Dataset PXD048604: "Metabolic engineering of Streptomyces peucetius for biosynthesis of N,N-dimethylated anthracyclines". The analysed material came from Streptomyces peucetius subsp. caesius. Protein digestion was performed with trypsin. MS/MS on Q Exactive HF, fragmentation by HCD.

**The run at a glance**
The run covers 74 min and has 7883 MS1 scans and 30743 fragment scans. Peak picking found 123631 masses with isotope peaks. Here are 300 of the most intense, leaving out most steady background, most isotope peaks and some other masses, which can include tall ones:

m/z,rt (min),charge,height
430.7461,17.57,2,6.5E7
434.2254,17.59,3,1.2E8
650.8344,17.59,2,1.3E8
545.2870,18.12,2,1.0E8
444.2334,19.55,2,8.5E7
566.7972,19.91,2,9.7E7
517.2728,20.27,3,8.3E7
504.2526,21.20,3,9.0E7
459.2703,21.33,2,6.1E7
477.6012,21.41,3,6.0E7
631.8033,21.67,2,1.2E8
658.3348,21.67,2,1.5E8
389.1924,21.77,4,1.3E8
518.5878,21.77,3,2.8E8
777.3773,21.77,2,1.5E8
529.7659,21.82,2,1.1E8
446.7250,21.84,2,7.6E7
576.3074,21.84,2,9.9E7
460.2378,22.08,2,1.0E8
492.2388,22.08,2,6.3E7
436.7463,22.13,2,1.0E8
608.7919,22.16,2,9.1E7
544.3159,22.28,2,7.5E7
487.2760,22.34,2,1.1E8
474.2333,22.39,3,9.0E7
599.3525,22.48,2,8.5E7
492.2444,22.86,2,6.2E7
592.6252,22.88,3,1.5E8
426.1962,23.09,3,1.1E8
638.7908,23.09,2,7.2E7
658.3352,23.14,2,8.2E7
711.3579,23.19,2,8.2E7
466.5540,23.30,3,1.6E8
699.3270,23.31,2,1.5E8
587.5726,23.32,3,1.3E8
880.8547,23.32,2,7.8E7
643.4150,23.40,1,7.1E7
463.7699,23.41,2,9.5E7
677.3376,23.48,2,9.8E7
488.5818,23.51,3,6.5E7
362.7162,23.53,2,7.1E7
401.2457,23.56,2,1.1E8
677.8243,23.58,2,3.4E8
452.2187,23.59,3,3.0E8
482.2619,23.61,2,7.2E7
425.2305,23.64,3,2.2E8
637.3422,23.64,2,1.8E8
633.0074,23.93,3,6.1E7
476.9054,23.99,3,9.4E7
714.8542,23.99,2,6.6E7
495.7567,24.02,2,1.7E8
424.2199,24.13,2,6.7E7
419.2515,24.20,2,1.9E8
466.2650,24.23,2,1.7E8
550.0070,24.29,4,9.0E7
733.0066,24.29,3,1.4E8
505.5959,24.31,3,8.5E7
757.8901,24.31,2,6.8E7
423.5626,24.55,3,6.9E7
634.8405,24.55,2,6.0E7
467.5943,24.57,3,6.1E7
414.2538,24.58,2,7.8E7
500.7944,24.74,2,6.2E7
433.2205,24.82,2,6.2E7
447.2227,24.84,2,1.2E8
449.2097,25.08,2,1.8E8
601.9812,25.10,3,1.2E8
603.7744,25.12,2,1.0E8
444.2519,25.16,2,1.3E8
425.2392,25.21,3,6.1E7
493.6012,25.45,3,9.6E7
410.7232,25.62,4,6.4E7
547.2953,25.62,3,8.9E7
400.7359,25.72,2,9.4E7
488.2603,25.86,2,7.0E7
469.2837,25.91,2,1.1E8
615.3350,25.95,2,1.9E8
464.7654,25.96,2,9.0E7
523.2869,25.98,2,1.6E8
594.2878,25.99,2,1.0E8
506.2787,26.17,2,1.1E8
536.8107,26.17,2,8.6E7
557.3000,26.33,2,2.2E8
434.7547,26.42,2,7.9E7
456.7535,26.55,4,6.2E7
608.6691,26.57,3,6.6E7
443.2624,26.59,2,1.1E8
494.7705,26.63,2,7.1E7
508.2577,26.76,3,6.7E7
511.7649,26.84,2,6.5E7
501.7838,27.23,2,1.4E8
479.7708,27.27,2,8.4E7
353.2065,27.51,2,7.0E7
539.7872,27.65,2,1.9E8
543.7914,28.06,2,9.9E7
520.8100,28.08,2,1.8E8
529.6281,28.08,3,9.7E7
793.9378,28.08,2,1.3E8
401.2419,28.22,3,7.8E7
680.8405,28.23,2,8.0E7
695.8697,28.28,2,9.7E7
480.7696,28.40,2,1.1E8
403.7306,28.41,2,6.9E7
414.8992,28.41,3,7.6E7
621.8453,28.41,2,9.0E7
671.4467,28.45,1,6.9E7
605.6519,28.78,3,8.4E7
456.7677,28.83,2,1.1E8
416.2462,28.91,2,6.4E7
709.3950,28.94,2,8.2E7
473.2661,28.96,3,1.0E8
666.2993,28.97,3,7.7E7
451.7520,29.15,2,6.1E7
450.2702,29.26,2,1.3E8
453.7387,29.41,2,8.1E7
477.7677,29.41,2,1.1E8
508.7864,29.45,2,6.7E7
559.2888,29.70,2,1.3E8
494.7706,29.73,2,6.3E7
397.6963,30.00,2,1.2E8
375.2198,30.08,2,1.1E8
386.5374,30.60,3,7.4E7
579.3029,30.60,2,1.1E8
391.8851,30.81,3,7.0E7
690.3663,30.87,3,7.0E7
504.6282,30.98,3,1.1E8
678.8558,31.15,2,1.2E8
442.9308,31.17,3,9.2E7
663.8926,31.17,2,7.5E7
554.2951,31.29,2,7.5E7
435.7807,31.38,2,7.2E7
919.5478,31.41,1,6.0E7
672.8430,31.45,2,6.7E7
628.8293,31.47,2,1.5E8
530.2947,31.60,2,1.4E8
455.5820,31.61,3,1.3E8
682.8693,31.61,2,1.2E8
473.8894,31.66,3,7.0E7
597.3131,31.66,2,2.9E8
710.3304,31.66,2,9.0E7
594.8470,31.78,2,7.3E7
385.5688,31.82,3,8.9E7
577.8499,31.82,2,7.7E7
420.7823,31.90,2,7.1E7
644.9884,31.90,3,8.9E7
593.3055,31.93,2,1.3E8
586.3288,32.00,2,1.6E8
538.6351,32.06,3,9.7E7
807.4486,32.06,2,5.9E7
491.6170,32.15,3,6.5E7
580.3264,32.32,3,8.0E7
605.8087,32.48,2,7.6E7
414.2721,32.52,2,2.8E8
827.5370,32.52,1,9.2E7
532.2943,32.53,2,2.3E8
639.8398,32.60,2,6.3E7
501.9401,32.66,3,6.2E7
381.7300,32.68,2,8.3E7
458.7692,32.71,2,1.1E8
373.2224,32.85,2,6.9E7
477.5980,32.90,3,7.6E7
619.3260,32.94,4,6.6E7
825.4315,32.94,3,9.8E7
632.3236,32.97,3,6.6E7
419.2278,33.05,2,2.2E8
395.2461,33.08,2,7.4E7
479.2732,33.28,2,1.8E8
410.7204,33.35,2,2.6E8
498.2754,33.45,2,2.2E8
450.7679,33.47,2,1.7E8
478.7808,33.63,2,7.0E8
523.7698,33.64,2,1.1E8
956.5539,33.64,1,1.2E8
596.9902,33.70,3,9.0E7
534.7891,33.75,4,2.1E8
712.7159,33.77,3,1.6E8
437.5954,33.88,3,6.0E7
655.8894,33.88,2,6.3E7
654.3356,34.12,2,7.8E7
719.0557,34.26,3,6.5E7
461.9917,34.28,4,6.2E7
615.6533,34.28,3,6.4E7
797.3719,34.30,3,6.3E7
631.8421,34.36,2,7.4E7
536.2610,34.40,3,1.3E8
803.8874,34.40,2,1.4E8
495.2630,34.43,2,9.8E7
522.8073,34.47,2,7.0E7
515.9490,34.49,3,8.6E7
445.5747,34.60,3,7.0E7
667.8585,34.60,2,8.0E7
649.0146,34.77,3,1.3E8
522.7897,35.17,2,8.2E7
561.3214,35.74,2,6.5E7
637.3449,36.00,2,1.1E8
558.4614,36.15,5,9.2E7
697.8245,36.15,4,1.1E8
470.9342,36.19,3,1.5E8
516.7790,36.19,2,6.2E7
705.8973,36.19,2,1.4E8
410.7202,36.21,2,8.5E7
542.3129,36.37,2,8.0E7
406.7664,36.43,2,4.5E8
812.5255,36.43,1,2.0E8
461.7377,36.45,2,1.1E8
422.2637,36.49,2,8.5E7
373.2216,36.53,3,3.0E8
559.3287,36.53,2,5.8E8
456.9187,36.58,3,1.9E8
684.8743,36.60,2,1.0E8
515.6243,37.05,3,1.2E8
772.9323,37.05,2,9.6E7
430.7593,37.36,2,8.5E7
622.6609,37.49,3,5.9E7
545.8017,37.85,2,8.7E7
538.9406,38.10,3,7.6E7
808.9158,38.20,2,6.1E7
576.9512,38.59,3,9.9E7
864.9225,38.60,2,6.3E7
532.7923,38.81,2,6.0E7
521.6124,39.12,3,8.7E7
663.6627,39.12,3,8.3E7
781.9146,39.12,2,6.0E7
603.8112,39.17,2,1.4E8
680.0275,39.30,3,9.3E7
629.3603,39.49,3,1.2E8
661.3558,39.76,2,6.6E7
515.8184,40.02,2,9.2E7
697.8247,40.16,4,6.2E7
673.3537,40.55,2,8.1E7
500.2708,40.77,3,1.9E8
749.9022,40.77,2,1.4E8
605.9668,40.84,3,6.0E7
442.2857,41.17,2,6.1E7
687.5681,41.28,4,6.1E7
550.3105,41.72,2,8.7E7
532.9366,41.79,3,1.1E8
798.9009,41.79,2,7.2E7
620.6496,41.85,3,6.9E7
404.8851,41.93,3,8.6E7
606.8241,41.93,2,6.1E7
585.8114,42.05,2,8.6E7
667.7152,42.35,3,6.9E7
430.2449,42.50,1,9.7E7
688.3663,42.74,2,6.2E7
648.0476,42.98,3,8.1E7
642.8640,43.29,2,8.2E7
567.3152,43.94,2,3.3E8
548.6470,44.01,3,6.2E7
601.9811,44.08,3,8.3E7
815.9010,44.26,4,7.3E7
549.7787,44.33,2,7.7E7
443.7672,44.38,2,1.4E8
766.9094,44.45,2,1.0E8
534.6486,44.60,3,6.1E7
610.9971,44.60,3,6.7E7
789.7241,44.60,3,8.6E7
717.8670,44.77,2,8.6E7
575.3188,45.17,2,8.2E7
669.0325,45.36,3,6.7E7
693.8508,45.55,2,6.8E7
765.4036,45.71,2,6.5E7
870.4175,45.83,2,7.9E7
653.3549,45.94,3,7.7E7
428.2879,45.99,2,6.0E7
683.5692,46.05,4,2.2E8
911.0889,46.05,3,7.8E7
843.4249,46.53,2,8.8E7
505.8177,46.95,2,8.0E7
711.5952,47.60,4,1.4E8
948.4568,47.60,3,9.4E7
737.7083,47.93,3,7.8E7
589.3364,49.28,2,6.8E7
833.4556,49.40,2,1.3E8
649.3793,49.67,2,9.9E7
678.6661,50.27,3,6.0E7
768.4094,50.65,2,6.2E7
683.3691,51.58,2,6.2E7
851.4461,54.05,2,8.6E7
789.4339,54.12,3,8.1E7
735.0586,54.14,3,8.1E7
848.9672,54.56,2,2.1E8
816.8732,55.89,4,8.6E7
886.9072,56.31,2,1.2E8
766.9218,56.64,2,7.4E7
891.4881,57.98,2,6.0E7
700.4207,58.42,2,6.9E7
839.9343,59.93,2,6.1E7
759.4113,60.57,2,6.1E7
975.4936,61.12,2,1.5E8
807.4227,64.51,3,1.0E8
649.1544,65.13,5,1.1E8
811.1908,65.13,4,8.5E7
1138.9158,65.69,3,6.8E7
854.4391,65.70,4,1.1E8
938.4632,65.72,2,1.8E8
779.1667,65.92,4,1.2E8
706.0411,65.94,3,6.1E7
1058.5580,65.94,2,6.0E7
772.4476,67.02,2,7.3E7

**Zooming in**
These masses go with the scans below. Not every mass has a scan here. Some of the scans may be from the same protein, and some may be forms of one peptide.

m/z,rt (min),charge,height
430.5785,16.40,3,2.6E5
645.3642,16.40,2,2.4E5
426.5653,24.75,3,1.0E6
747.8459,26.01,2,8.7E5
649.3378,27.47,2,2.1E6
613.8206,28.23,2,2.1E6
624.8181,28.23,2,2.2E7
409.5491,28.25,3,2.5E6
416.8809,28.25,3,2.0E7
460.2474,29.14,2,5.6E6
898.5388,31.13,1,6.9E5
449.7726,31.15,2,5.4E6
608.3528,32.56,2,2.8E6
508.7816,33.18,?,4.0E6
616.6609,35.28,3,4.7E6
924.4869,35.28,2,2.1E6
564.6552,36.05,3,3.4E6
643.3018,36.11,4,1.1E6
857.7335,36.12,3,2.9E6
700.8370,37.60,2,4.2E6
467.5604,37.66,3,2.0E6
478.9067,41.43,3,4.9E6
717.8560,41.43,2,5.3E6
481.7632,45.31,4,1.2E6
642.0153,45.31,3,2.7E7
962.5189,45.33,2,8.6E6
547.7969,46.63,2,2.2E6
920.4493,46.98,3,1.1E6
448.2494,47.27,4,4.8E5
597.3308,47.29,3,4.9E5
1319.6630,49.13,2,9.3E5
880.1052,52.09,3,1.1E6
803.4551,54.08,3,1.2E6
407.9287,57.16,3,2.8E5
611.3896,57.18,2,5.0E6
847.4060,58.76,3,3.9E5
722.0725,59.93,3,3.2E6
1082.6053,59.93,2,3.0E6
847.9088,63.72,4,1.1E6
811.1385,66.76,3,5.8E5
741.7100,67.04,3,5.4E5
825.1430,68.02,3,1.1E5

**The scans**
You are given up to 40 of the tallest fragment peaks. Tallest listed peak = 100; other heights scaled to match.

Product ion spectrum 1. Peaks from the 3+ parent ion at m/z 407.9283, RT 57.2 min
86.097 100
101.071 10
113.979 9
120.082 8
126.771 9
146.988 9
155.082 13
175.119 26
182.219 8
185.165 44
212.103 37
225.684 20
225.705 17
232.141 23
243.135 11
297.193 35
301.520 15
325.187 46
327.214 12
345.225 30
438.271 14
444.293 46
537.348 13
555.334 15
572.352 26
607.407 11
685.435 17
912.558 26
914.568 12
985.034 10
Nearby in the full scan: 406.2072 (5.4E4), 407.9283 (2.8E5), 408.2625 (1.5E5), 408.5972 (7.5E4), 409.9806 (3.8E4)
Marked peaks: 175.119 (y1), 232.141 (y2), 345.225 (y3), 444.293 (y4), 572.352 (y5), 685.435 (y6), 912.558 (y9), 327.214 (y3-H2O), 185.165 (a2), 155.082 (int. PG), 212.103 (int. PGG), 325.187 (int. LPGG), 438.271 (int. PGGLI), 86.097 (imm. L/I), 101.071 (imm. Q)
Sequence: VLPGGLIQVIGR
Probability correct: 99%

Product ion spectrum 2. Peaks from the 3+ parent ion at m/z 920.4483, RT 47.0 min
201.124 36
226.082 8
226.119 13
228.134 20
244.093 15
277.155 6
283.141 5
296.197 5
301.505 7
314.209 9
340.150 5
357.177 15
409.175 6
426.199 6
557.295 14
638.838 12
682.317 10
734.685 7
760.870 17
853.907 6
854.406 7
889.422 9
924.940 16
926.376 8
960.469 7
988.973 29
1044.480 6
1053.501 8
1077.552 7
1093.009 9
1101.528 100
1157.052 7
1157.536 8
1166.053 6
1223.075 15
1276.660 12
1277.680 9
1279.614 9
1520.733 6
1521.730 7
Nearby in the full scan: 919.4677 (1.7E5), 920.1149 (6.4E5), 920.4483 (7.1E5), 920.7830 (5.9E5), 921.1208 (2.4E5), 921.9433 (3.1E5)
Marked peaks: 1276.660 (y10), 638.838 (y10(2+)), 1520.733 (y12), 760.870 (y12(2+)), 853.907 (y14(2+)), 889.422 (y15(2+)), 924.940 (y16(2+)), 960.469 (y17(2+)), 988.973 (y18(2+)), 1101.528 (y20(2+)), 1166.053 (y21(2+)), 1223.075 (y22(2+)), 1279.614 (y23(2+)), 201.124 (b2), 314.209 (b3), 557.295 (b5), 1044.480 (y19-NH3(2+)), 1093.009 (y20-NH3(2+)), 1157.052 (y21-H2O(2+)), 1157.536 (y21-NH3(2+)), 296.197 (b3-H2O), 226.082 (int. NE-H2O), 226.119 (int. PQ), 228.134 (int. LN), 244.093 (int. NE), 283.141 (int. PQG), 357.177 (int. LNE), 854.406 (y14(2+) isotope), 1521.730 (y12 isotope)
Sequence: SILNEPQGAAAADEDSYENELPLRR with an M+1 precursor
Probability correct: 90%

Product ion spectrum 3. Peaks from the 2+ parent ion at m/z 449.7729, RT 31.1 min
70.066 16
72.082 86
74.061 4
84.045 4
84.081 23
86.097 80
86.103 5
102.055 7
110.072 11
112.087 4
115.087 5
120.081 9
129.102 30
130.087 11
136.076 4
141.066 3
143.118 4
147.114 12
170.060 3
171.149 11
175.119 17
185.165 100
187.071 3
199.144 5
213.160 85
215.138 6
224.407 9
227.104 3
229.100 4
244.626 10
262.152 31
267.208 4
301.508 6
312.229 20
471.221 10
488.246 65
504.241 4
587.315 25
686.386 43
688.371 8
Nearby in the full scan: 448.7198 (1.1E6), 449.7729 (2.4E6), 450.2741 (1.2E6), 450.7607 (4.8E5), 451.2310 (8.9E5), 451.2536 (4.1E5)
Marked peaks: 175.119 (y1), 262.152 (y2), 488.246 (y4), 244.626 (y4(2+)), 587.315 (y5), 686.386 (y6), 213.160 (b2), 312.229 (b3), 471.221 (y4-NH3), 185.165 (a2), 171.149 (int. VV-CO), 199.144 (int. VV), 227.104 (int. PE), 70.066 (imm. P), 72.082 (imm. V), 84.045 (imm. E-H2O), 86.097 (imm. L/I), 102.055 (imm. E), 112.087 (imm. R-NH3)
Sequence: VLVVPESR
Probability correct: 99%

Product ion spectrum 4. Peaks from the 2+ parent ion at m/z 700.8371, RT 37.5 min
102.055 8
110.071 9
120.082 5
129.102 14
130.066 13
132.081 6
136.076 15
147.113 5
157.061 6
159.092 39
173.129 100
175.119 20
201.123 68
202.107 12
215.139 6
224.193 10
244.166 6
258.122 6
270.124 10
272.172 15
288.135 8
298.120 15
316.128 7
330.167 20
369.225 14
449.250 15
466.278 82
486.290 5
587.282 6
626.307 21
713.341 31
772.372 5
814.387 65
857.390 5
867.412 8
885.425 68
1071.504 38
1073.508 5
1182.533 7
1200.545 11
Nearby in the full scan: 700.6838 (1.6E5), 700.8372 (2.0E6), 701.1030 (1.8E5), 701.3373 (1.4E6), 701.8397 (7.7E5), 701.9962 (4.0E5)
Marked peaks: 175.119 (y1), 272.172 (y2), 369.225 (y3), 466.278 (y4), 626.307 (y5), 713.341 (y6), 814.387 (y7), 885.425 (y8), 1071.504 (y9), 1200.545 (y10), 201.123 (b2), 330.167 (b3), 587.282 (b5), 449.250 (y4-NH3), 867.412 (y8-H2O), 1182.533 (y10-H2O), 173.129 (a2), 258.122 (int. WA), 288.135 (int. EW-CO), 298.120 (int. EW-H2O), 316.128 (int. EW), 102.055 (imm. E), 159.092 (imm. W)
Sequence: SLEWATSC[Carbamidomethyl]PPPR
Probability correct: 99%

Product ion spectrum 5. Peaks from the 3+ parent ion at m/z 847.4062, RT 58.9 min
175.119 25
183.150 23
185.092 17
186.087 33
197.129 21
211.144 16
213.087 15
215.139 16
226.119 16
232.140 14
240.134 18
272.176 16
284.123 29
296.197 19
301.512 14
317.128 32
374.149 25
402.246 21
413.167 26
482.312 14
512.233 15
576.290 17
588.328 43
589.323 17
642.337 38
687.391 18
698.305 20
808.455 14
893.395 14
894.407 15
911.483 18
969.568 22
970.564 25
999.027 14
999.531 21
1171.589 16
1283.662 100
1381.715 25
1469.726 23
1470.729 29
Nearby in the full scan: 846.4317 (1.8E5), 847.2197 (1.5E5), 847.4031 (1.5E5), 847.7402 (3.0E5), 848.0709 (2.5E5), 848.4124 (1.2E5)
Marked peaks: 175.119 (y1), 232.140 (y2), 402.246 (y4), 588.328 (y5), 687.391 (y6), 911.483 (y8), 1283.662 (y11), 642.337 (y11(2+)), 1469.726 (y13), 186.087 (b2), 317.128 (b3), 374.149 (b4), 185.092 (int. SP), 213.087 (int. DP), 284.123 (int. PAD), 413.167 (int. PADE), 512.233 (int. PADEV), 1470.729 (y13 isotope)
Sequence: NAMGVSPADEVADPFQSHVWGLGR
Probability correct: 90%

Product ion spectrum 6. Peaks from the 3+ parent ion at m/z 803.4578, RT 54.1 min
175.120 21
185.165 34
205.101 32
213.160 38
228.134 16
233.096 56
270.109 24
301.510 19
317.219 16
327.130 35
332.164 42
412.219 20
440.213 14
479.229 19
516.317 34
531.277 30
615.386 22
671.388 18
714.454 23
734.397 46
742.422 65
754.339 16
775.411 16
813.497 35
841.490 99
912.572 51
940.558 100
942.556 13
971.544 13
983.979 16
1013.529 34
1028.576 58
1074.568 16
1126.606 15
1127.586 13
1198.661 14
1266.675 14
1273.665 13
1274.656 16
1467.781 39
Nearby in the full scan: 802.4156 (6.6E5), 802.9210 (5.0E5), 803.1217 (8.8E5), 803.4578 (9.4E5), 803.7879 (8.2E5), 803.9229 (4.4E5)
Marked peaks: 317.219 (y3), 516.317 (y5), 615.386 (y6), 714.454 (y7), 971.544 (y9), 1028.576 (y10), 1198.661 (y12), 1467.781 (y15), 734.397 (y15(2+)), 671.388 (b6), 742.422 (b7), 841.490 (b8), 940.558 (b9), 1266.675 (b13), 1074.568 (b22(2+)), 775.411 (y16-NH3(2+)), 813.497 (a8), 228.134 (int. IN), 270.109 (int. PGD), 327.130 (int. PGDG), 440.213 (int. PGDGI)
Sequence: SRSINLAVVPGDGIGQEVVAQGLK with an M+1 precursor
Probability correct: 90%

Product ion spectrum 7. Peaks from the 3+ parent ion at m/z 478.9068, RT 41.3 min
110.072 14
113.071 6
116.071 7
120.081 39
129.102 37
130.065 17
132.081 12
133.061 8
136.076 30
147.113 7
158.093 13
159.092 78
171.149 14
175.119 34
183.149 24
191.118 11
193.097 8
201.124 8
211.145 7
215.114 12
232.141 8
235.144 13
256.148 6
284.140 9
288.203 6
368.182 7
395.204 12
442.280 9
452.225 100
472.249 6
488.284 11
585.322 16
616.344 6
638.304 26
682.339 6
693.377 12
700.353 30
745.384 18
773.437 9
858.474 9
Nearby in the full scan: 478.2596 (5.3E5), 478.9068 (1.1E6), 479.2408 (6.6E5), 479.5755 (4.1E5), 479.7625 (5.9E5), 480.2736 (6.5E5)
Marked peaks: 175.119 (y1), 232.141 (y2), 395.204 (y3), 452.225 (y4), 638.304 (y5), 368.182 (y6(2+)), 585.322 (b5), 700.353 (b6), 158.093 (y1-NH3), 215.114 (y2-NH3), 682.339 (b6-H2O), 284.140 (int. PW), 136.076 (imm. Y), 159.092 (imm. W)
Sequence: KLEVDDPWGYGR
Probability correct: 50%
Other contenders: KIEVDDPWGYGR (50%)
These differ only by I and L, which have the same mass.

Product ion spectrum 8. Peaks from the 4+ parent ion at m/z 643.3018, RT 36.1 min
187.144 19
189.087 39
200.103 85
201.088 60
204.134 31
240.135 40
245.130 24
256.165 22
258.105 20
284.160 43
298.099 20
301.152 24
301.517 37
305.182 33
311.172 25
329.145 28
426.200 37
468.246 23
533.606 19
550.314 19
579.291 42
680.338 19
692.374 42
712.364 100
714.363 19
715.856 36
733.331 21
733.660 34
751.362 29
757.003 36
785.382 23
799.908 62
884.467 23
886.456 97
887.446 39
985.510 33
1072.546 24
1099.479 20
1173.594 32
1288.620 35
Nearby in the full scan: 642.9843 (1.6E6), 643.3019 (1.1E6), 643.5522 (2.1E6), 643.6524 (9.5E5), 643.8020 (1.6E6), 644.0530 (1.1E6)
Marked peaks: 204.134 (y2), 305.182 (y3), 468.246 (y4), 712.364 (y6), 733.331 (y19(3+)), 757.003 (y20(3+)), 189.087 (b2), 284.160 (b3-H2O), 733.660 (y19(3+) isotope)
Sequence: STIASGNVRAEVC[Carbamidomethyl]SEC[Carbamidomethyl]HPFYTGK
Probability correct: 90%

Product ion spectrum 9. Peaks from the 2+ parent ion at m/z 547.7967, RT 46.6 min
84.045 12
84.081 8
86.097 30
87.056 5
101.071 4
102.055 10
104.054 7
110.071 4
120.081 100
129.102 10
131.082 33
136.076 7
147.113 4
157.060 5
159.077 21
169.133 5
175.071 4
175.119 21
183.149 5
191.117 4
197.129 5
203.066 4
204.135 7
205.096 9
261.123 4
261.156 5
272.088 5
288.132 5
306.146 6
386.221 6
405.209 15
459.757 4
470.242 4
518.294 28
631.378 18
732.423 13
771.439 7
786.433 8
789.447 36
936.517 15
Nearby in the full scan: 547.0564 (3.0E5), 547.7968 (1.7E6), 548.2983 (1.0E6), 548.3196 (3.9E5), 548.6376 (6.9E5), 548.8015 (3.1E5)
Marked peaks: 175.119 (y1), 405.209 (y3), 518.294 (y4), 631.378 (y5), 732.423 (y6), 789.447 (y7), 936.517 (y8), 159.077 (b2), 306.146 (b3), 771.439 (y7-H2O), 386.221 (y7-H2O(2+)), 459.757 (y8-H2O(2+)), 288.132 (b3-H2O), 131.082 (a2), 205.096 (int. FG), 84.045 (imm. E-H2O), 86.097 (imm. L/I), 102.055 (imm. E), 120.081 (imm. F)
Sequence: SAFGTLLTER
Probability correct: 99%

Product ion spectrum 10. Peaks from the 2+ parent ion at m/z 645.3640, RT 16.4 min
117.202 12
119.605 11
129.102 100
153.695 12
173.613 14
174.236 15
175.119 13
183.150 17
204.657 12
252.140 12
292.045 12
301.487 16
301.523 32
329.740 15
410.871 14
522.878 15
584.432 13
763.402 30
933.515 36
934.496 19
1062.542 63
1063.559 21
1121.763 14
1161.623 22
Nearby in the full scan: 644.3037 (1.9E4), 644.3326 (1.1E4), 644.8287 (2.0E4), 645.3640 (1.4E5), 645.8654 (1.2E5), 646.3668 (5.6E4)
Marked peaks: 763.402 (y8), 933.515 (y10), 1062.542 (y11), 1161.623 (y12), 129.102 (y1-H2O)
Sequence: KVEGLGSRSGATK
Probability correct: 90%

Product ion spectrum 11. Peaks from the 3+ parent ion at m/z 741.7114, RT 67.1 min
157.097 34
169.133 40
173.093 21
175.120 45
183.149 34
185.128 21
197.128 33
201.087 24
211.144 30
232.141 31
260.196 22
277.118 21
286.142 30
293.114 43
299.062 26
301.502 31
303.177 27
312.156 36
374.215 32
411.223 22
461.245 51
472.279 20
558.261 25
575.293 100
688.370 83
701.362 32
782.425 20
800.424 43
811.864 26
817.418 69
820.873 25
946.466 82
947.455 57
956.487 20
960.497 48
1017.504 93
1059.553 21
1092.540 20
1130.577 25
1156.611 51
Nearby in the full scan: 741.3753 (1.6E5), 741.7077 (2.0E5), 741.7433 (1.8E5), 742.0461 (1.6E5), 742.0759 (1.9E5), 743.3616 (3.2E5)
Marked peaks: 175.120 (y1), 232.141 (y2), 303.177 (y3), 374.215 (y4), 461.245 (y5), 575.293 (y6), 688.370 (y7), 817.418 (y8), 946.466 (y9), 1017.504 (y10), 1130.577 (y11), 701.362 (b7), 800.424 (b8), 1092.540 (b10), 558.261 (y6-NH3), 782.425 (b8-H2O), 157.097 (int. GV), 173.093 (int. AE-CO), 185.128 (int. LA), 201.087 (int. AE), 293.114 (int. YE)
Sequence: MTQGVLAVYELAEEINSAAGR with an M+1 precursor
Probability correct: 99%

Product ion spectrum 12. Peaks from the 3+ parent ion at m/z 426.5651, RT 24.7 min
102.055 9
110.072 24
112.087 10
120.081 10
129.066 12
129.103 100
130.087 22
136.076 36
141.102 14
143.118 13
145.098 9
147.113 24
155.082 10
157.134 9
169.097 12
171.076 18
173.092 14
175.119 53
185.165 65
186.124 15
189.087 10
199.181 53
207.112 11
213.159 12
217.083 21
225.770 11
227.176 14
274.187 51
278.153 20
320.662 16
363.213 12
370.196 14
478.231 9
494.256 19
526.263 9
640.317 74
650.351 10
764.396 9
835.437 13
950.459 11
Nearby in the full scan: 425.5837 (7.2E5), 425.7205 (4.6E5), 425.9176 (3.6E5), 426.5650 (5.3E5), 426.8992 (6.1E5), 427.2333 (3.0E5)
Marked peaks: 147.113 (y1), 278.153 (y2), 478.231 (y4), 764.396 (y6), 835.437 (y7), 950.459 (y8), 526.263 (y9(2+)), 227.176 (b2), 129.103 (y1-H2O), 130.087 (y1-NH3), 199.181 (a2), 102.055 (imm. E)
Sequence: IITDATK[Carbamidomethyl]AEMK
Probability correct: 70%

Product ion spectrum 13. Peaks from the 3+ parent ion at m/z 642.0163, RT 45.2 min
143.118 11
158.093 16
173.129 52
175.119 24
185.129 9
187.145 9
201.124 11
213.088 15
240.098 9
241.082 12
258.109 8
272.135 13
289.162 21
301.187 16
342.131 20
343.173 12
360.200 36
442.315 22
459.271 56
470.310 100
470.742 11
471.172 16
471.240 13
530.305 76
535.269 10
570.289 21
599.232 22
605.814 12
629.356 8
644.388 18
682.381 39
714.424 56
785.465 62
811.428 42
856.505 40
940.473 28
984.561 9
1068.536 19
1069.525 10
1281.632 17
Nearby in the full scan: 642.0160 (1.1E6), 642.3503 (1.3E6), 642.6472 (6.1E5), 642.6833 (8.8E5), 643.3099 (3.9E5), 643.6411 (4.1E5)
Marked peaks: 175.119 (y1), 289.162 (y3), 360.200 (y4), 459.271 (y5), 530.305 (y6), 714.424 (y8), 785.465 (y9), 856.505 (y10), 984.561 (y11), 470.310 (b4), 682.381 (b6), 811.428 (b7), 940.473 (b8), 470.742 (b8(2+)), 1068.536 (b9), 570.289 (b10(2+)), 605.814 (b11(2+)), 1281.632 (b12), 158.093 (y1-NH3), 272.135 (y3-NH3), 343.173 (y4-NH3), 442.315 (a4), 173.129 (int. TV-CO), 185.129 (int. AL), 201.124 (int. TV), 213.088 (int. PD), 240.098 (int. EQ-H2O), 258.109 (int. EQ), 342.131 (int. PDE), 471.172 (int. PDEE), 599.232 (int. PDEEQ), 471.240 (b8(2+) isotope)
Sequence: RLTVPDEEQAAALAVAGGR
Probability correct: 99%

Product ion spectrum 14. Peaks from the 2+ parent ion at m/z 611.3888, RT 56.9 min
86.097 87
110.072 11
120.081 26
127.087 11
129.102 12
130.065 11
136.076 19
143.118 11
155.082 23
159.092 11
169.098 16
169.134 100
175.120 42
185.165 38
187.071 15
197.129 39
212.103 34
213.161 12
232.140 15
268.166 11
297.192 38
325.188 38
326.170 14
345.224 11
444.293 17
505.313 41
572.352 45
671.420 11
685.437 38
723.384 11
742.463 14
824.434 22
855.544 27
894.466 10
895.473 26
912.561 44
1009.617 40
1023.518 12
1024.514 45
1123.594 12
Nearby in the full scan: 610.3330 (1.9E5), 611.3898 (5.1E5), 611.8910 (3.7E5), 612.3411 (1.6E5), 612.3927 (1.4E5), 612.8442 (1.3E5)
Same neutral mass as scan 1, in a different charge state and at about the same time. Shared peaks include scan 1's y1, y2, y3, y4, y5, y6 and y9.
Marked peaks: 175.120 (y1), 232.140 (y2), 345.224 (y3), 444.293 (y4), 572.352 (y5), 685.437 (y6), 855.544 (y8), 912.561 (y9), 1009.617 (y10), 505.313 (y10(2+)), 213.161 (b2), 185.165 (a2), 127.087 (int. PG-CO), 155.082 (int. PG), 212.103 (int. PGG), 268.166 (int. LPG), 325.188 (int. LPGG), 86.097 (imm. L/I)
Sequence: VLPGGLIQVIGR
Probability correct: 99%

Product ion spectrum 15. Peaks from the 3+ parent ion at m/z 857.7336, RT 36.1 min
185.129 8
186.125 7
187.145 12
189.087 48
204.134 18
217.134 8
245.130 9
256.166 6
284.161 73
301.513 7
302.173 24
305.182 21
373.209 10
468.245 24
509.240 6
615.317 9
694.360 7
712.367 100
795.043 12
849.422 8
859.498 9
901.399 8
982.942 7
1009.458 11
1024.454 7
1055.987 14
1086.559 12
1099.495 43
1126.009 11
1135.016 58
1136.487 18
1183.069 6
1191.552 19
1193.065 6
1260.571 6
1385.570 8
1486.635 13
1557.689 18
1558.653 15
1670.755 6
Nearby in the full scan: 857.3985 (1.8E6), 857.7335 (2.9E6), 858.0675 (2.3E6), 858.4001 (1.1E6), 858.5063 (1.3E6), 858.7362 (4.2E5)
Marked peaks: 204.134 (y2), 305.182 (y3), 468.245 (y4), 615.317 (y5), 712.367 (y6), 849.422 (y7), 1009.458 (y8), 1385.570 (y11), 1055.987 (y18(2+)), 1099.495 (y19(2+)), 1135.016 (y20(2+)), 1191.552 (y21(2+)), 189.087 (b2), 302.173 (b3), 373.209 (b4), 1086.559 (b11), 186.125 (y2-H2O), 694.360 (y6-H2O), 1126.009 (y20-H2O(2+)), 284.161 (b3-H2O), 185.129 (int. IA), 217.134 (int. PF-CO), 245.130 (int. PF), 509.240 (int. PFYT)
Sequence: STIASGNVRAEVC[Carbamidomethyl]SEC[Carbamidomethyl]HPFYTGK with an M+1 precursor
Probability correct: 99%

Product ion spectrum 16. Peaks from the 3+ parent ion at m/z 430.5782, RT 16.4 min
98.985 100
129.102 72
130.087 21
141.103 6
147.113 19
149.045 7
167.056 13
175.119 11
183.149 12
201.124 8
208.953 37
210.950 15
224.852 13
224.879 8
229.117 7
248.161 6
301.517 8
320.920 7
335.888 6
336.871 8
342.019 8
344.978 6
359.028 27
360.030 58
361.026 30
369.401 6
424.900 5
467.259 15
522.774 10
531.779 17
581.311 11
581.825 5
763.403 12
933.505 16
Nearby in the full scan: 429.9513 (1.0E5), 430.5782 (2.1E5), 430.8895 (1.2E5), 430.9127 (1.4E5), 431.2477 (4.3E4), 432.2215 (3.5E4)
Marked peaks: 147.113 (y1), 248.161 (y2), 763.403 (y8), 933.505 (y10), 467.259 (y10(2+)), 531.779 (y11(2+)), 581.311 (y12(2+)), 129.102 (y1-H2O), 130.087 (y1-NH3), 522.774 (y11-H2O(2+)), 424.900 (prec-NH3(3+))
Sequence: KVEGLGSRSGATK
Probability correct: 99%

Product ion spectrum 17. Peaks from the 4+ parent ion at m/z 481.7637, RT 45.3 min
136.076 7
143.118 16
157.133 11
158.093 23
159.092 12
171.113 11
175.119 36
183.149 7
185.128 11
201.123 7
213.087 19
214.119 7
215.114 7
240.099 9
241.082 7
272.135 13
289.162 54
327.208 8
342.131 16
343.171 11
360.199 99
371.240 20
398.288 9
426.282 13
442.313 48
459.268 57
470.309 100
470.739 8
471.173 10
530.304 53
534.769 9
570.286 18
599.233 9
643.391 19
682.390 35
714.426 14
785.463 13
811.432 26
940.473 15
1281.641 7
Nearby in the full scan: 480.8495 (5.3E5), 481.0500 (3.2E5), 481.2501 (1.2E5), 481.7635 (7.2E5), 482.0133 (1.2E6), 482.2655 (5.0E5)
The same neutral mass as scan 13, at another charge and at about the same time. Recurring here: that scan's b12, y1, y3, y4, y5, y6, y8 and y9.
Marked peaks: 175.119 (y1), 289.162 (y3), 360.199 (y4), 459.268 (y5), 530.304 (y6), 643.391 (y7), 714.426 (y8), 785.463 (y9), 371.240 (b3), 470.309 (b4), 682.390 (b6), 811.432 (b7), 940.473 (b8), 470.739 (b8(2+)), 534.769 (b9(2+)), 570.286 (b10(2+)), 1281.641 (b12), 158.093 (y1-NH3), 215.114 (y2-NH3), 272.135 (y3-NH3), 343.171 (y4-NH3), 442.313 (a4), 143.118 (int. AV-CO), 157.133 (int. AL-CO), 171.113 (int. AV), 185.128 (int. AL), 201.123 (int. TV), 213.087 (int. PD), 214.119 (int. AAA), 342.131 (int. PDE), 471.173 (int. PDEE), 599.233 (int. PDEEQ)
Sequence: RLTVPDEEQAAALAVAGGR
Probability correct: 99%

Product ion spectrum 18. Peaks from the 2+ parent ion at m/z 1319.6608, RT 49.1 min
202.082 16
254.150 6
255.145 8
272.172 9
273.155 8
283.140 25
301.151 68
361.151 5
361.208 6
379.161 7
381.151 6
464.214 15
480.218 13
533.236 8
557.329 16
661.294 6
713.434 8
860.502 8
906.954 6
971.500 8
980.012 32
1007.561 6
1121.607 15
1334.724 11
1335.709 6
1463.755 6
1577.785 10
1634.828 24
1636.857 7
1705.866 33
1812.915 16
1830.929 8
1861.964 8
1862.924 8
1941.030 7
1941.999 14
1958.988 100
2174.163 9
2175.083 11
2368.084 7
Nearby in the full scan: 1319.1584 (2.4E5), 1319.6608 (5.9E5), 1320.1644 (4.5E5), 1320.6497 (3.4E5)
Marked peaks: 361.208 (y3), 557.329 (y5), 713.434 (y6), 860.502 (y7), 1007.561 (y8), 1121.607 (y9), 1334.724 (y11), 1463.755 (y12), 1577.785 (y13), 1634.828 (y14), 1705.866 (y15), 1861.964 (y17), 1958.988 (y18), 980.012 (y18(2+)), 202.082 (b2), 301.151 (b3), 464.214 (b4), 1941.999 (y18-NH3), 971.500 (y18-NH3(2+)), 283.140 (b3-H2O), 533.236 (b5-H2O), 661.294 (b6-H2O), 273.155 (a3), 254.150 (int. PGV), 361.151 (int. YSQ-H2O), 379.161 (int. YSQ)
Sequence: NSVYSQPGVAGNENVNFFRPVVDK with an M+1 precursor
Probability correct: 99%

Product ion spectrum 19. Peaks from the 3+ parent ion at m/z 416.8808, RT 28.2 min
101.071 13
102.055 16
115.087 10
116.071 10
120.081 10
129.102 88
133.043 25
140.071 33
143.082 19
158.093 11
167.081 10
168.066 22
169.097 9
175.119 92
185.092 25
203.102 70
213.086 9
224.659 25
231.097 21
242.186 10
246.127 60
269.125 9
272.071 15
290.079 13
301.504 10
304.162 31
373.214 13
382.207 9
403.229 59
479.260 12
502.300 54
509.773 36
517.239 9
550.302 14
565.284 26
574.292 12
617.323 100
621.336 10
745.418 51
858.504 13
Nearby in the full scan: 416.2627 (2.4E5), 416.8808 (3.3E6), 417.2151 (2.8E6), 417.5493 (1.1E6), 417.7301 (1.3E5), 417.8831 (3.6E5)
Marked peaks: 175.119 (y1), 304.162 (y2), 403.229 (y3), 502.300 (y4), 617.323 (y5), 745.418 (y6), 373.214 (y6(2+)), 858.504 (y7), 509.773 (y8(2+)), 574.292 (y9(2+)), 231.097 (b2), 158.093 (y1-NH3), 565.284 (y9-H2O(2+)), 213.086 (b2-H2O), 203.102 (a2), 242.186 (int. LK), 272.071 (int. EC[Carbamidomethyl]-H2O), 290.079 (int. EC[Carbamidomethyl]), 102.055 (imm. E), 133.043 (imm. C(cam))
Sequence: TEC[Carbamidomethyl]LKDVVER
Probability correct: 99%

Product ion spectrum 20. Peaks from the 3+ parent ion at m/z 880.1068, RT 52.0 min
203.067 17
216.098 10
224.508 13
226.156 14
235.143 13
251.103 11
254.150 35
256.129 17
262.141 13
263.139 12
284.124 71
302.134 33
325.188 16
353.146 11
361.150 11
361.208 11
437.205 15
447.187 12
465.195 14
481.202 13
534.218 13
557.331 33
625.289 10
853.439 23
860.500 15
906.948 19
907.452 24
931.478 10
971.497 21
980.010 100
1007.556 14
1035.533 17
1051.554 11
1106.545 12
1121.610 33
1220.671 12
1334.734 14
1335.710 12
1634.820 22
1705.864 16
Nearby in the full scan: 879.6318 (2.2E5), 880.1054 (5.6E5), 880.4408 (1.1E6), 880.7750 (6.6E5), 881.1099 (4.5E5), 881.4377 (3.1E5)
Marked peaks: 262.141 (y2), 361.208 (y3), 557.331 (y5), 860.500 (y7), 1007.556 (y8), 1121.610 (y9), 1220.671 (y10), 1334.734 (y11), 1634.820 (y14), 1705.864 (y15), 853.439 (y15(2+)), 931.478 (y17(2+)), 980.010 (y18(2+)), 203.067 (b2), 302.134 (b3), 465.195 (b4), 971.497 (y18-NH3(2+)), 1035.533 (y19-NH3(2+)), 284.124 (b3-H2O), 447.187 (b4-H2O), 534.218 (b5-H2O), 437.205 (a4), 216.098 (int. SQ), 235.143 (int. VY-CO), 251.103 (int. YS), 254.150 (int. PGV), 263.139 (int. VY), 325.188 (int. PGVA)
Sequence: N[Deamidated]SVYSQPGVAGNENVNFFRPVVDK
Probability correct: 98%

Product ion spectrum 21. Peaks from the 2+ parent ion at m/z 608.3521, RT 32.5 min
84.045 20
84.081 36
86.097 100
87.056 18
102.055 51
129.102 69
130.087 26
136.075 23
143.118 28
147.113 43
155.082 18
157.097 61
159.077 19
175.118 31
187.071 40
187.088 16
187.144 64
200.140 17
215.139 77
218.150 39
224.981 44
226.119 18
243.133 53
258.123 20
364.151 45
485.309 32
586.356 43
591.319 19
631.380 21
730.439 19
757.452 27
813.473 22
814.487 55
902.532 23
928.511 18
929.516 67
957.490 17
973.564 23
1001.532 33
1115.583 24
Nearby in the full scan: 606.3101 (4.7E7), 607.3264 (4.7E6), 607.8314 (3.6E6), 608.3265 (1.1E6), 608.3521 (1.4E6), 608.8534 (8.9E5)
Marked peaks: 147.113 (y1), 631.380 (y6), 730.439 (y7), 902.532 (y9), 973.564 (y10), 243.133 (b2), 129.102 (y1-H2O), 130.087 (y1-NH3), 485.309 (y5-H2O), 215.139 (a2), 84.045 (imm. E-H2O), 84.081 (imm. K-NH3), 86.097 (imm. L/I), 102.055 (imm. E)
Sequence: LEATAVQTVGVK
Probability correct: 90%

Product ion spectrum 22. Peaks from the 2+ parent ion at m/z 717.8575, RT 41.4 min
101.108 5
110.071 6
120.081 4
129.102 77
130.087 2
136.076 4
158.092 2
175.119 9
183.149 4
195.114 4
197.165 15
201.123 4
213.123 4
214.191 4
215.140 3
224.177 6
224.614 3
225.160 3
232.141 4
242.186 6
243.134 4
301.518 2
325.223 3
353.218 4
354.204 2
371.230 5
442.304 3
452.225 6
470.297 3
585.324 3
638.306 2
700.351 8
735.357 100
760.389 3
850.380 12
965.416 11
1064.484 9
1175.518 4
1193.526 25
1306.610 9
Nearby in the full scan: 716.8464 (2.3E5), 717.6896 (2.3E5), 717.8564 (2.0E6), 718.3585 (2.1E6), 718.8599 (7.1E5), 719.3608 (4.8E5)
Marked peaks: 175.119 (y1), 232.141 (y2), 452.225 (y4), 638.306 (y5), 735.357 (y6), 850.380 (y7), 965.416 (y8), 1064.484 (y9), 1193.526 (y10), 1306.610 (y11), 242.186 (b2), 371.230 (b3), 470.297 (b4), 585.324 (b5), 700.351 (b6), 158.092 (y1-NH3), 1175.518 (y10-H2O), 224.177 (b2-H2O), 225.160 (b2-NH3), 353.218 (b3-H2O), 354.204 (b3-NH3), 101.108 (a1), 214.191 (a2), 442.304 (a4), 215.140 (int. LE-CO), 243.134 (int. LE), 136.076 (imm. Y)
Sequence: KLEVDDPWGYGR
Probability correct: 50%
Other contenders: KIEVDDPWGYGR (50%)
These differ only by I and L, which have the same mass.

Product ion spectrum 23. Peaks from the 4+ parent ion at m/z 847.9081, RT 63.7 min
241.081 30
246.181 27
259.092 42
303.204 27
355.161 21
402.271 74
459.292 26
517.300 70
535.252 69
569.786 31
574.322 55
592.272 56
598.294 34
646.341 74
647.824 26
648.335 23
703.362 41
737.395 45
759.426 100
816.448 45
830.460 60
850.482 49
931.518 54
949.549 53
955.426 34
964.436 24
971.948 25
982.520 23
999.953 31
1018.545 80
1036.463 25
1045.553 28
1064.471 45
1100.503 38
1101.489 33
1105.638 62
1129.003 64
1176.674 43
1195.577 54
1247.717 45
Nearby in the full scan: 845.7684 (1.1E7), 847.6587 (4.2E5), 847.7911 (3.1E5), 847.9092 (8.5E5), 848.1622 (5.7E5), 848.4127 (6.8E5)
Marked peaks: none
Sequence: no peptide assigned

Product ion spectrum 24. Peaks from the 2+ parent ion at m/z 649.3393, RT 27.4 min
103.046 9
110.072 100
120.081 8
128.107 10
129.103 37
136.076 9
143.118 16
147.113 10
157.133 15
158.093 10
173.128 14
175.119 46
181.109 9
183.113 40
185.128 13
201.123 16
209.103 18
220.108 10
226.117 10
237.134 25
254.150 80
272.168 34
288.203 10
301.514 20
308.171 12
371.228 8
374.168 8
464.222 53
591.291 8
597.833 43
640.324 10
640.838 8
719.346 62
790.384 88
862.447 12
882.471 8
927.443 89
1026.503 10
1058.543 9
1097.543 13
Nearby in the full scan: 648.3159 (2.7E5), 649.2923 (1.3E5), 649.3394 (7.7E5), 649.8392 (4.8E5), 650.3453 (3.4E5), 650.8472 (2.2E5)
Marked peaks: none
Sequence: no confident match

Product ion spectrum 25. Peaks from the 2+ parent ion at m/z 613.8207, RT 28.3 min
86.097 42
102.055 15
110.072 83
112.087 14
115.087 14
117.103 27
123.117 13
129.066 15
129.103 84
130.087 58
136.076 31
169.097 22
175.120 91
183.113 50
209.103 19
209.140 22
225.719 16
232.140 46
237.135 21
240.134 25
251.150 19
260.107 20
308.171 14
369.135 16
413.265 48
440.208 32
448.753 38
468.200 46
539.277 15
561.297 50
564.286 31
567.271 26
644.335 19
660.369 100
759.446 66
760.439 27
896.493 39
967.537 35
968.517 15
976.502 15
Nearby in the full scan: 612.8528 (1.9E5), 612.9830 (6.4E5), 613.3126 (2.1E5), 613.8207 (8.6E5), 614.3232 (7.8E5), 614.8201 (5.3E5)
Marked peaks: 175.120 (y1), 232.140 (y2), 561.297 (y5), 660.369 (y6), 759.446 (y7), 896.493 (y8), 448.753 (y8(2+)), 967.537 (y9), 564.286 (y10(2+)), 260.107 (b2), 468.200 (b4), 567.271 (b5), 440.208 (a4), 539.277 (a5), 209.103 (int. AH), 209.140 (int. HV-CO), 237.135 (int. HV), 308.171 (int. AHV), 369.135 (int. C[Carbamidomethyl]AH), 86.097 (imm. L/I), 102.055 (imm. E), 110.072 (imm. H), 112.087 (imm. R-NH3)
Sequence: VC[Carbamidomethyl]AHVVSLEGR
Probability correct: 99%

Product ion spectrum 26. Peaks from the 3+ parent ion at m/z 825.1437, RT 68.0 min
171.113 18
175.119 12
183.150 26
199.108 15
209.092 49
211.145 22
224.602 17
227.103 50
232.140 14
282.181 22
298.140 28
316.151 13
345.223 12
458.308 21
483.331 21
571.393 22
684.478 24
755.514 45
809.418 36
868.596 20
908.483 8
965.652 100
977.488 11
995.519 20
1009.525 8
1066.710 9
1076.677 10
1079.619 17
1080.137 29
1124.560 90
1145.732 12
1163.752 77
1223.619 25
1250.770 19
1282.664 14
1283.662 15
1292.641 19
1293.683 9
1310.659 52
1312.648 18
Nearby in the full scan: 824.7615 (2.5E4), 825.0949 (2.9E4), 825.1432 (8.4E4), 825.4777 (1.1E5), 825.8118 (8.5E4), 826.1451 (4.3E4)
Marked peaks: 175.119 (y1), 232.140 (y2), 345.223 (y3), 458.308 (y4), 571.393 (y5), 684.478 (y6), 755.514 (y7), 868.596 (y8), 965.652 (y9), 483.331 (y9(2+)), 1066.710 (y10), 1163.752 (y11), 1250.770 (y12), 316.151 (b3), 1009.525 (b9), 1124.560 (b10), 1223.619 (b11), 1310.659 (b12), 1145.732 (y11-H2O), 227.103 (b2-H2O), 298.140 (b3-H2O), 1292.641 (b12-H2O), 1282.664 (a12), 171.113 (int. LG), 183.150 (int. PL-CO), 199.108 (int. PT), 211.145 (int. PL), 282.181 (int. PLA), 1283.662 (a12 isotope)
Sequence: [Acetyl]-TTAPTRPELDVSPTPLALLLLGR
Probability correct: 99%

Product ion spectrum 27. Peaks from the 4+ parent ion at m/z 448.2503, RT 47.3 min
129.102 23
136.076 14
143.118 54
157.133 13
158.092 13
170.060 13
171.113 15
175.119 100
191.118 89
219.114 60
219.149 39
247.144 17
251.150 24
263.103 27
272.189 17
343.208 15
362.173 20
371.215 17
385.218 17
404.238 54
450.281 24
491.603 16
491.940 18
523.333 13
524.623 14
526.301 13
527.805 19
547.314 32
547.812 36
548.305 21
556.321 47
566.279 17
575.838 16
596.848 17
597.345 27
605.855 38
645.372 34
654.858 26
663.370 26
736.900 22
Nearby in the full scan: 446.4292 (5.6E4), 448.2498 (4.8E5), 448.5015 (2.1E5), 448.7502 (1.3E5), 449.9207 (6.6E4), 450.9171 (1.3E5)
Marked peaks: 175.119 (y1), 272.189 (y4(2+)), 450.281 (y7(2+)), 556.321 (y9(2+)), 371.215 (y9(3+)), 605.855 (y10(2+)), 404.238 (y10(3+)), 663.370 (y11(2+)), 736.900 (y12(2+)), 491.603 (y12(3+)), 524.623 (y13(3+)), 548.305 (y14(3+)), 219.114 (b2), 158.092 (y1-NH3), 547.314 (y9-H2O(2+)), 547.812 (y9-NH3(2+)), 596.848 (y10-H2O(2+)), 597.345 (y10-NH3(2+)), 654.858 (y11-NH3(2+)), 191.118 (a2), 143.118 (int. AV-CO), 171.113 (int. AV), 219.149 (int. VF-CO), 247.144 (int. VF), 263.103 (int. FD), 362.173 (int. VFD), 491.940 (y12(3+) isotope)
Sequence: FAVFDVPDRAELVRR
Probability correct: 99%

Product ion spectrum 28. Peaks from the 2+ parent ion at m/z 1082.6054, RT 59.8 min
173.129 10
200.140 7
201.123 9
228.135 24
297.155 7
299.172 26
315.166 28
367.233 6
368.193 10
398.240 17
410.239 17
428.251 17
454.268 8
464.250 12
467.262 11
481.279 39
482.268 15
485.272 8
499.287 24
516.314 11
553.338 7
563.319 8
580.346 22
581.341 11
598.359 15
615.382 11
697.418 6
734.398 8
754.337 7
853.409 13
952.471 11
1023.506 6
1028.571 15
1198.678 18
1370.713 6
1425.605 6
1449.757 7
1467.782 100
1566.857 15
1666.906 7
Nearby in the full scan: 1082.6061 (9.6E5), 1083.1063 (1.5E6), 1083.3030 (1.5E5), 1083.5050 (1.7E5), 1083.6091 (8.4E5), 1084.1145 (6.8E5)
Marked peaks: 516.314 (y5), 615.382 (y6), 1028.571 (y10), 1198.678 (y12), 1370.713 (y14), 1467.782 (y15), 734.398 (y15(2+)), 1566.857 (y16), 201.123 (b2), 315.166 (b3), 428.251 (b4), 499.287 (b5), 598.359 (b6), 697.418 (b7), 1449.757 (y15-H2O), 297.155 (b3-H2O), 410.239 (b4-H2O), 481.279 (b5-H2O), 580.346 (b6-H2O), 173.129 (a2), 200.140 (int. IN-CO), 228.135 (int. IN), 299.172 (int. NLA), 367.233 (int. AVVP), 398.240 (int. NLAV)
Sequence: SINLAVVPGDGIGQEVVAQGLK
Probability correct: 99%

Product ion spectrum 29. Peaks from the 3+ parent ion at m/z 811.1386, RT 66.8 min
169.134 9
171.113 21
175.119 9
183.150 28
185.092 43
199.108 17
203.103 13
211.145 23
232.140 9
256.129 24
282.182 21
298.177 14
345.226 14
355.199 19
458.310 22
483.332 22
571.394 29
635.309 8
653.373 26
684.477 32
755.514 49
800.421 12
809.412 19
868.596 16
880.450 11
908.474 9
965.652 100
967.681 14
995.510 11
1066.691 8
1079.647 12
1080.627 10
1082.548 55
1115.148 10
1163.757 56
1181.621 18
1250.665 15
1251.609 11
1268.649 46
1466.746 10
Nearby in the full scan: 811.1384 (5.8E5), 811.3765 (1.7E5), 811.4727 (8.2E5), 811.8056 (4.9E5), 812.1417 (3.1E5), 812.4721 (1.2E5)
Against scan 26, the neutral mass is about 42.02 Da lighter. The peaks in common include that scan's y5, y6, y7, y8, y9, y9(2+), y10 and y11. Shifted by that mass: that scan's b10 to 1082.548, b11 to 1181.621, b12 to 1268.649.
Marked peaks: 175.119 (y1), 232.140 (y2), 345.226 (y3), 458.310 (y4), 571.394 (y5), 684.477 (y6), 755.514 (y7), 868.596 (y8), 965.652 (y9), 483.332 (y9(2+)), 1066.691 (y10), 1163.757 (y11), 1079.647 (y20(2+)), 1115.148 (y21(2+)), 203.103 (b2), 1082.548 (b10), 1181.621 (b11), 1268.649 (b12), 1466.746 (b14), 185.092 (b2-H2O), 256.129 (b3-H2O), 1251.609 (b12-NH3), 171.113 (int. LG), 183.150 (int. PL-CO), 199.108 (int. PT), 211.145 (int. PL), 282.182 (int. PLA)
Sequence: TTAPTRPELDVSPTPLALLLLGR
Probability correct: 99%

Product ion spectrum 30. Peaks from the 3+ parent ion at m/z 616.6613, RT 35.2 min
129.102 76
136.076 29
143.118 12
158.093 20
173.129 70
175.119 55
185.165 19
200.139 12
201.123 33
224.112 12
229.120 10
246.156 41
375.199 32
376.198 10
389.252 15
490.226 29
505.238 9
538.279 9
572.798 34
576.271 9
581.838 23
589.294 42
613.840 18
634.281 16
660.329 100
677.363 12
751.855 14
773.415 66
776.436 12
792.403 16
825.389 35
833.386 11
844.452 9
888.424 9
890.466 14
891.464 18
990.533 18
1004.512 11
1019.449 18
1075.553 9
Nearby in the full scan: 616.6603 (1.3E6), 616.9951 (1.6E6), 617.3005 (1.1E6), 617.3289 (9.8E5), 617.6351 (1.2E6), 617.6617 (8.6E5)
Marked peaks: 175.119 (y1), 246.156 (y2), 375.199 (y3), 490.226 (y4), 589.294 (y5), 660.329 (y6), 773.415 (y7), 844.452 (y8), 200.139 (b2), 677.363 (b7), 776.436 (b8), 890.466 (b9), 1004.512 (b10), 1075.553 (b11), 538.279 (b11(2+)), 158.093 (y1-NH3), 173.129 (int. VT-CO), 201.123 (int. VT), 136.076 (imm. Y)
Sequence: AKVTGGYVNNALAVDEAR
Probability correct: 99%

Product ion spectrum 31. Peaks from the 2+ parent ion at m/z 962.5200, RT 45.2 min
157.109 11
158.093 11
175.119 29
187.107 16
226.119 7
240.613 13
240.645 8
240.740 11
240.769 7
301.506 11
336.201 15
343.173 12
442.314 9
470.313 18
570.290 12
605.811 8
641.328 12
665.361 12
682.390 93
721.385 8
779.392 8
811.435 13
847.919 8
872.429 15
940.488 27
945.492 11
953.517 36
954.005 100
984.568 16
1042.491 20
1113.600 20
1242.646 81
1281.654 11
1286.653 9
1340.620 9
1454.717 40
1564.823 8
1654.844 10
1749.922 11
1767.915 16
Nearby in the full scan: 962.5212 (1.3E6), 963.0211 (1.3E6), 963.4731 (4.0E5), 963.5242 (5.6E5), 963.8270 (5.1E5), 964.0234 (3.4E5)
Same neutral mass as scan 17, in a different charge state and at about the same time. Recurring here: that scan's b4, b6, b7, b8, b10(2+), b12 and y1.
Marked peaks: 175.119 (y1), 984.568 (y11), 1113.600 (y12), 1242.646 (y13), 1454.717 (y15), 1654.844 (y17), 1767.915 (y18), 470.313 (b4), 682.390 (b6), 811.435 (b7), 940.488 (b8), 570.290 (b10(2+)), 605.811 (b11(2+)), 1281.654 (b12), 641.328 (b12(2+)), 1564.823 (b15), 1749.922 (b18), 157.109 (y1-H2O), 158.093 (y1-NH3), 343.173 (y4-NH3), 665.361 (b6-NH3), 442.314 (a4), 953.517 (prec-H2O(2+)), 954.005 (prec-NH3(2+))
Sequence: RLTVPDEEQAAALAVAGGR
Probability correct: 99%

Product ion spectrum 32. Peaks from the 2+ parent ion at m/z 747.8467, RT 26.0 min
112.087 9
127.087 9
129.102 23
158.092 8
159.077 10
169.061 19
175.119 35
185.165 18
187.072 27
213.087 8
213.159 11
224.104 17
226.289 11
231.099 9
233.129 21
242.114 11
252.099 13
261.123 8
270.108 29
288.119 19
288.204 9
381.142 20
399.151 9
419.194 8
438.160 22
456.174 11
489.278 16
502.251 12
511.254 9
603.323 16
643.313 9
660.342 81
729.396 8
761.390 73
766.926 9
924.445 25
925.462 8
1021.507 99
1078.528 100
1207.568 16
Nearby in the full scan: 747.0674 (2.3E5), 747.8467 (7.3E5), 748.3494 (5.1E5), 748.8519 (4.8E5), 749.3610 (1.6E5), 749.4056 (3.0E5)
Marked peaks: 175.119 (y1), 288.204 (y2), 489.278 (y5), 603.323 (y6), 660.342 (y7), 761.390 (y8), 924.445 (y9), 1021.507 (y10), 511.254 (y10(2+)), 1078.528 (y11), 1207.568 (y12), 187.072 (b2), 288.119 (b3), 158.092 (y1-NH3), 643.313 (y7-NH3), 502.251 (y10-H2O(2+)), 169.061 (b2-H2O), 270.108 (b3-H2O), 399.151 (b4-H2O), 456.174 (b5-H2O), 159.077 (a2), 213.087 (int. TE-H2O), 231.099 (int. TE), 233.129 (int. PY-CO), 261.123 (int. PY), 419.194 (int. GPYT), 112.087 (imm. R-NH3)
Sequence: EGTEGPYTGNGGSLR
Probability correct: 99%

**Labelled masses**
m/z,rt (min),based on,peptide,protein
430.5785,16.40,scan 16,KVEGLGSRSGATK,-
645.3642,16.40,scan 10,KVEGLGSRSGATK,-
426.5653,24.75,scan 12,IITDATK[Carbamidomethyl]AEMK (uncertain),-
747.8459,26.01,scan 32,EGTEGPYTGNGGSLR,leuB
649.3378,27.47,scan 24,unknown,-
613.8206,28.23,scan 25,VC[Carbamidomethyl]AHVVSLEGR,-
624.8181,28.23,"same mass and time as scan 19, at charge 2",TEC[Carbamidomethyl]LKDVVER,-
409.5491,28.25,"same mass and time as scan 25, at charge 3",VC[Carbamidomethyl]AHVVSLEGR,-
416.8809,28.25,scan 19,TEC[Carbamidomethyl]LKDVVER,-
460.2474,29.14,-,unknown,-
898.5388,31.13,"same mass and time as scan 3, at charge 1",VLVVPESR,-
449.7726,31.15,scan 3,VLVVPESR,-
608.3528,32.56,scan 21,LEATAVQTVGVK,-
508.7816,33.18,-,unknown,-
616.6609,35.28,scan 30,AKVTGGYVNNALAVDEAR,-
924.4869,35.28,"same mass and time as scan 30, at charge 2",AKVTGGYVNNALAVDEAR,-
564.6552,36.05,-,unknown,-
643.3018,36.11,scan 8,STIASGNVRAEVC[Carbamidomethyl]SEC[Carbamidomethyl]HPFYTGK,-
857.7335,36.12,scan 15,STIASGNVRAEVC[Carbamidomethyl]SEC[Carbamidomethyl]HPFYTGK with an M+1 precursor,-
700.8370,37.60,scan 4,SLEWATSC[Carbamidomethyl]PPPR,ctaD
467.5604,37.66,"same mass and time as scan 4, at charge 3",SLEWATSC[Carbamidomethyl]PPPR,ctaD
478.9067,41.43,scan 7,KLEVDDPWGYGR (I or L uncertain),ctaD
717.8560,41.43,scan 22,KLEVDDPWGYGR (I or L uncertain),ctaD
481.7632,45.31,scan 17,RLTVPDEEQAAALAVAGGR,-
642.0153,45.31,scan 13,RLTVPDEEQAAALAVAGGR,-
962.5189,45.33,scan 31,RLTVPDEEQAAALAVAGGR,-
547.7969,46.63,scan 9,SAFGTLLTER,-
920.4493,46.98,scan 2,SILNEPQGAAAADEDSYENELPLRR with an M+1 precursor,ctaD
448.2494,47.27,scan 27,FAVFDVPDRAELVRR,-
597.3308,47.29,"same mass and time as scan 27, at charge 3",FAVFDVPDRAELVRR,-
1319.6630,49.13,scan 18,NSVYSQPGVAGNENVNFFRPVVDK with an M+1 precursor,-
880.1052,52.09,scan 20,N[Deamidated]SVYSQPGVAGNENVNFFRPVVDK,-
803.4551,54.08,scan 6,SRSINLAVVPGDGIGQEVVAQGLK with an M+1 precursor,leuB
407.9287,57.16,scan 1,VLPGGLIQVIGR,-
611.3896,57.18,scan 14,VLPGGLIQVIGR,-
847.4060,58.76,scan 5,NAMGVSPADEVADPFQSHVWGLGR,-
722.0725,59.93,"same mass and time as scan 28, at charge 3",SINLAVVPGDGIGQEVVAQGLK,leuB
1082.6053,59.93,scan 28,SINLAVVPGDGIGQEVVAQGLK,leuB
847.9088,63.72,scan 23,unknown,-
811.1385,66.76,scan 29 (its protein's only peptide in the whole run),TTAPTRPELDVSPTPLALLLLGR,nadA (rests on one peptide)
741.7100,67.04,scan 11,MTQGVLAVYELAEEINSAAGR with an M+1 precursor,-
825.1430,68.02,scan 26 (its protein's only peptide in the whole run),[Acetyl]-TTAPTRPELDVSPTPLALLLLGR,nadA (rests on one peptide)

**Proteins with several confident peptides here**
- Scans 2, 4, 7 and 22: 3 peptides of Cytochrome c oxidase subunit 1 (ctaD, A0ABY6I7G4). These scans cover residues 2-26 and 509-532 of its 582 residues.
- Scans 6, 28 and 32: 3 peptides of 3-isopropylmalate dehydrogenase (leuB, A0ABY6IC86). These scans cover residues 2-25 and 129-143 of its 347 residues.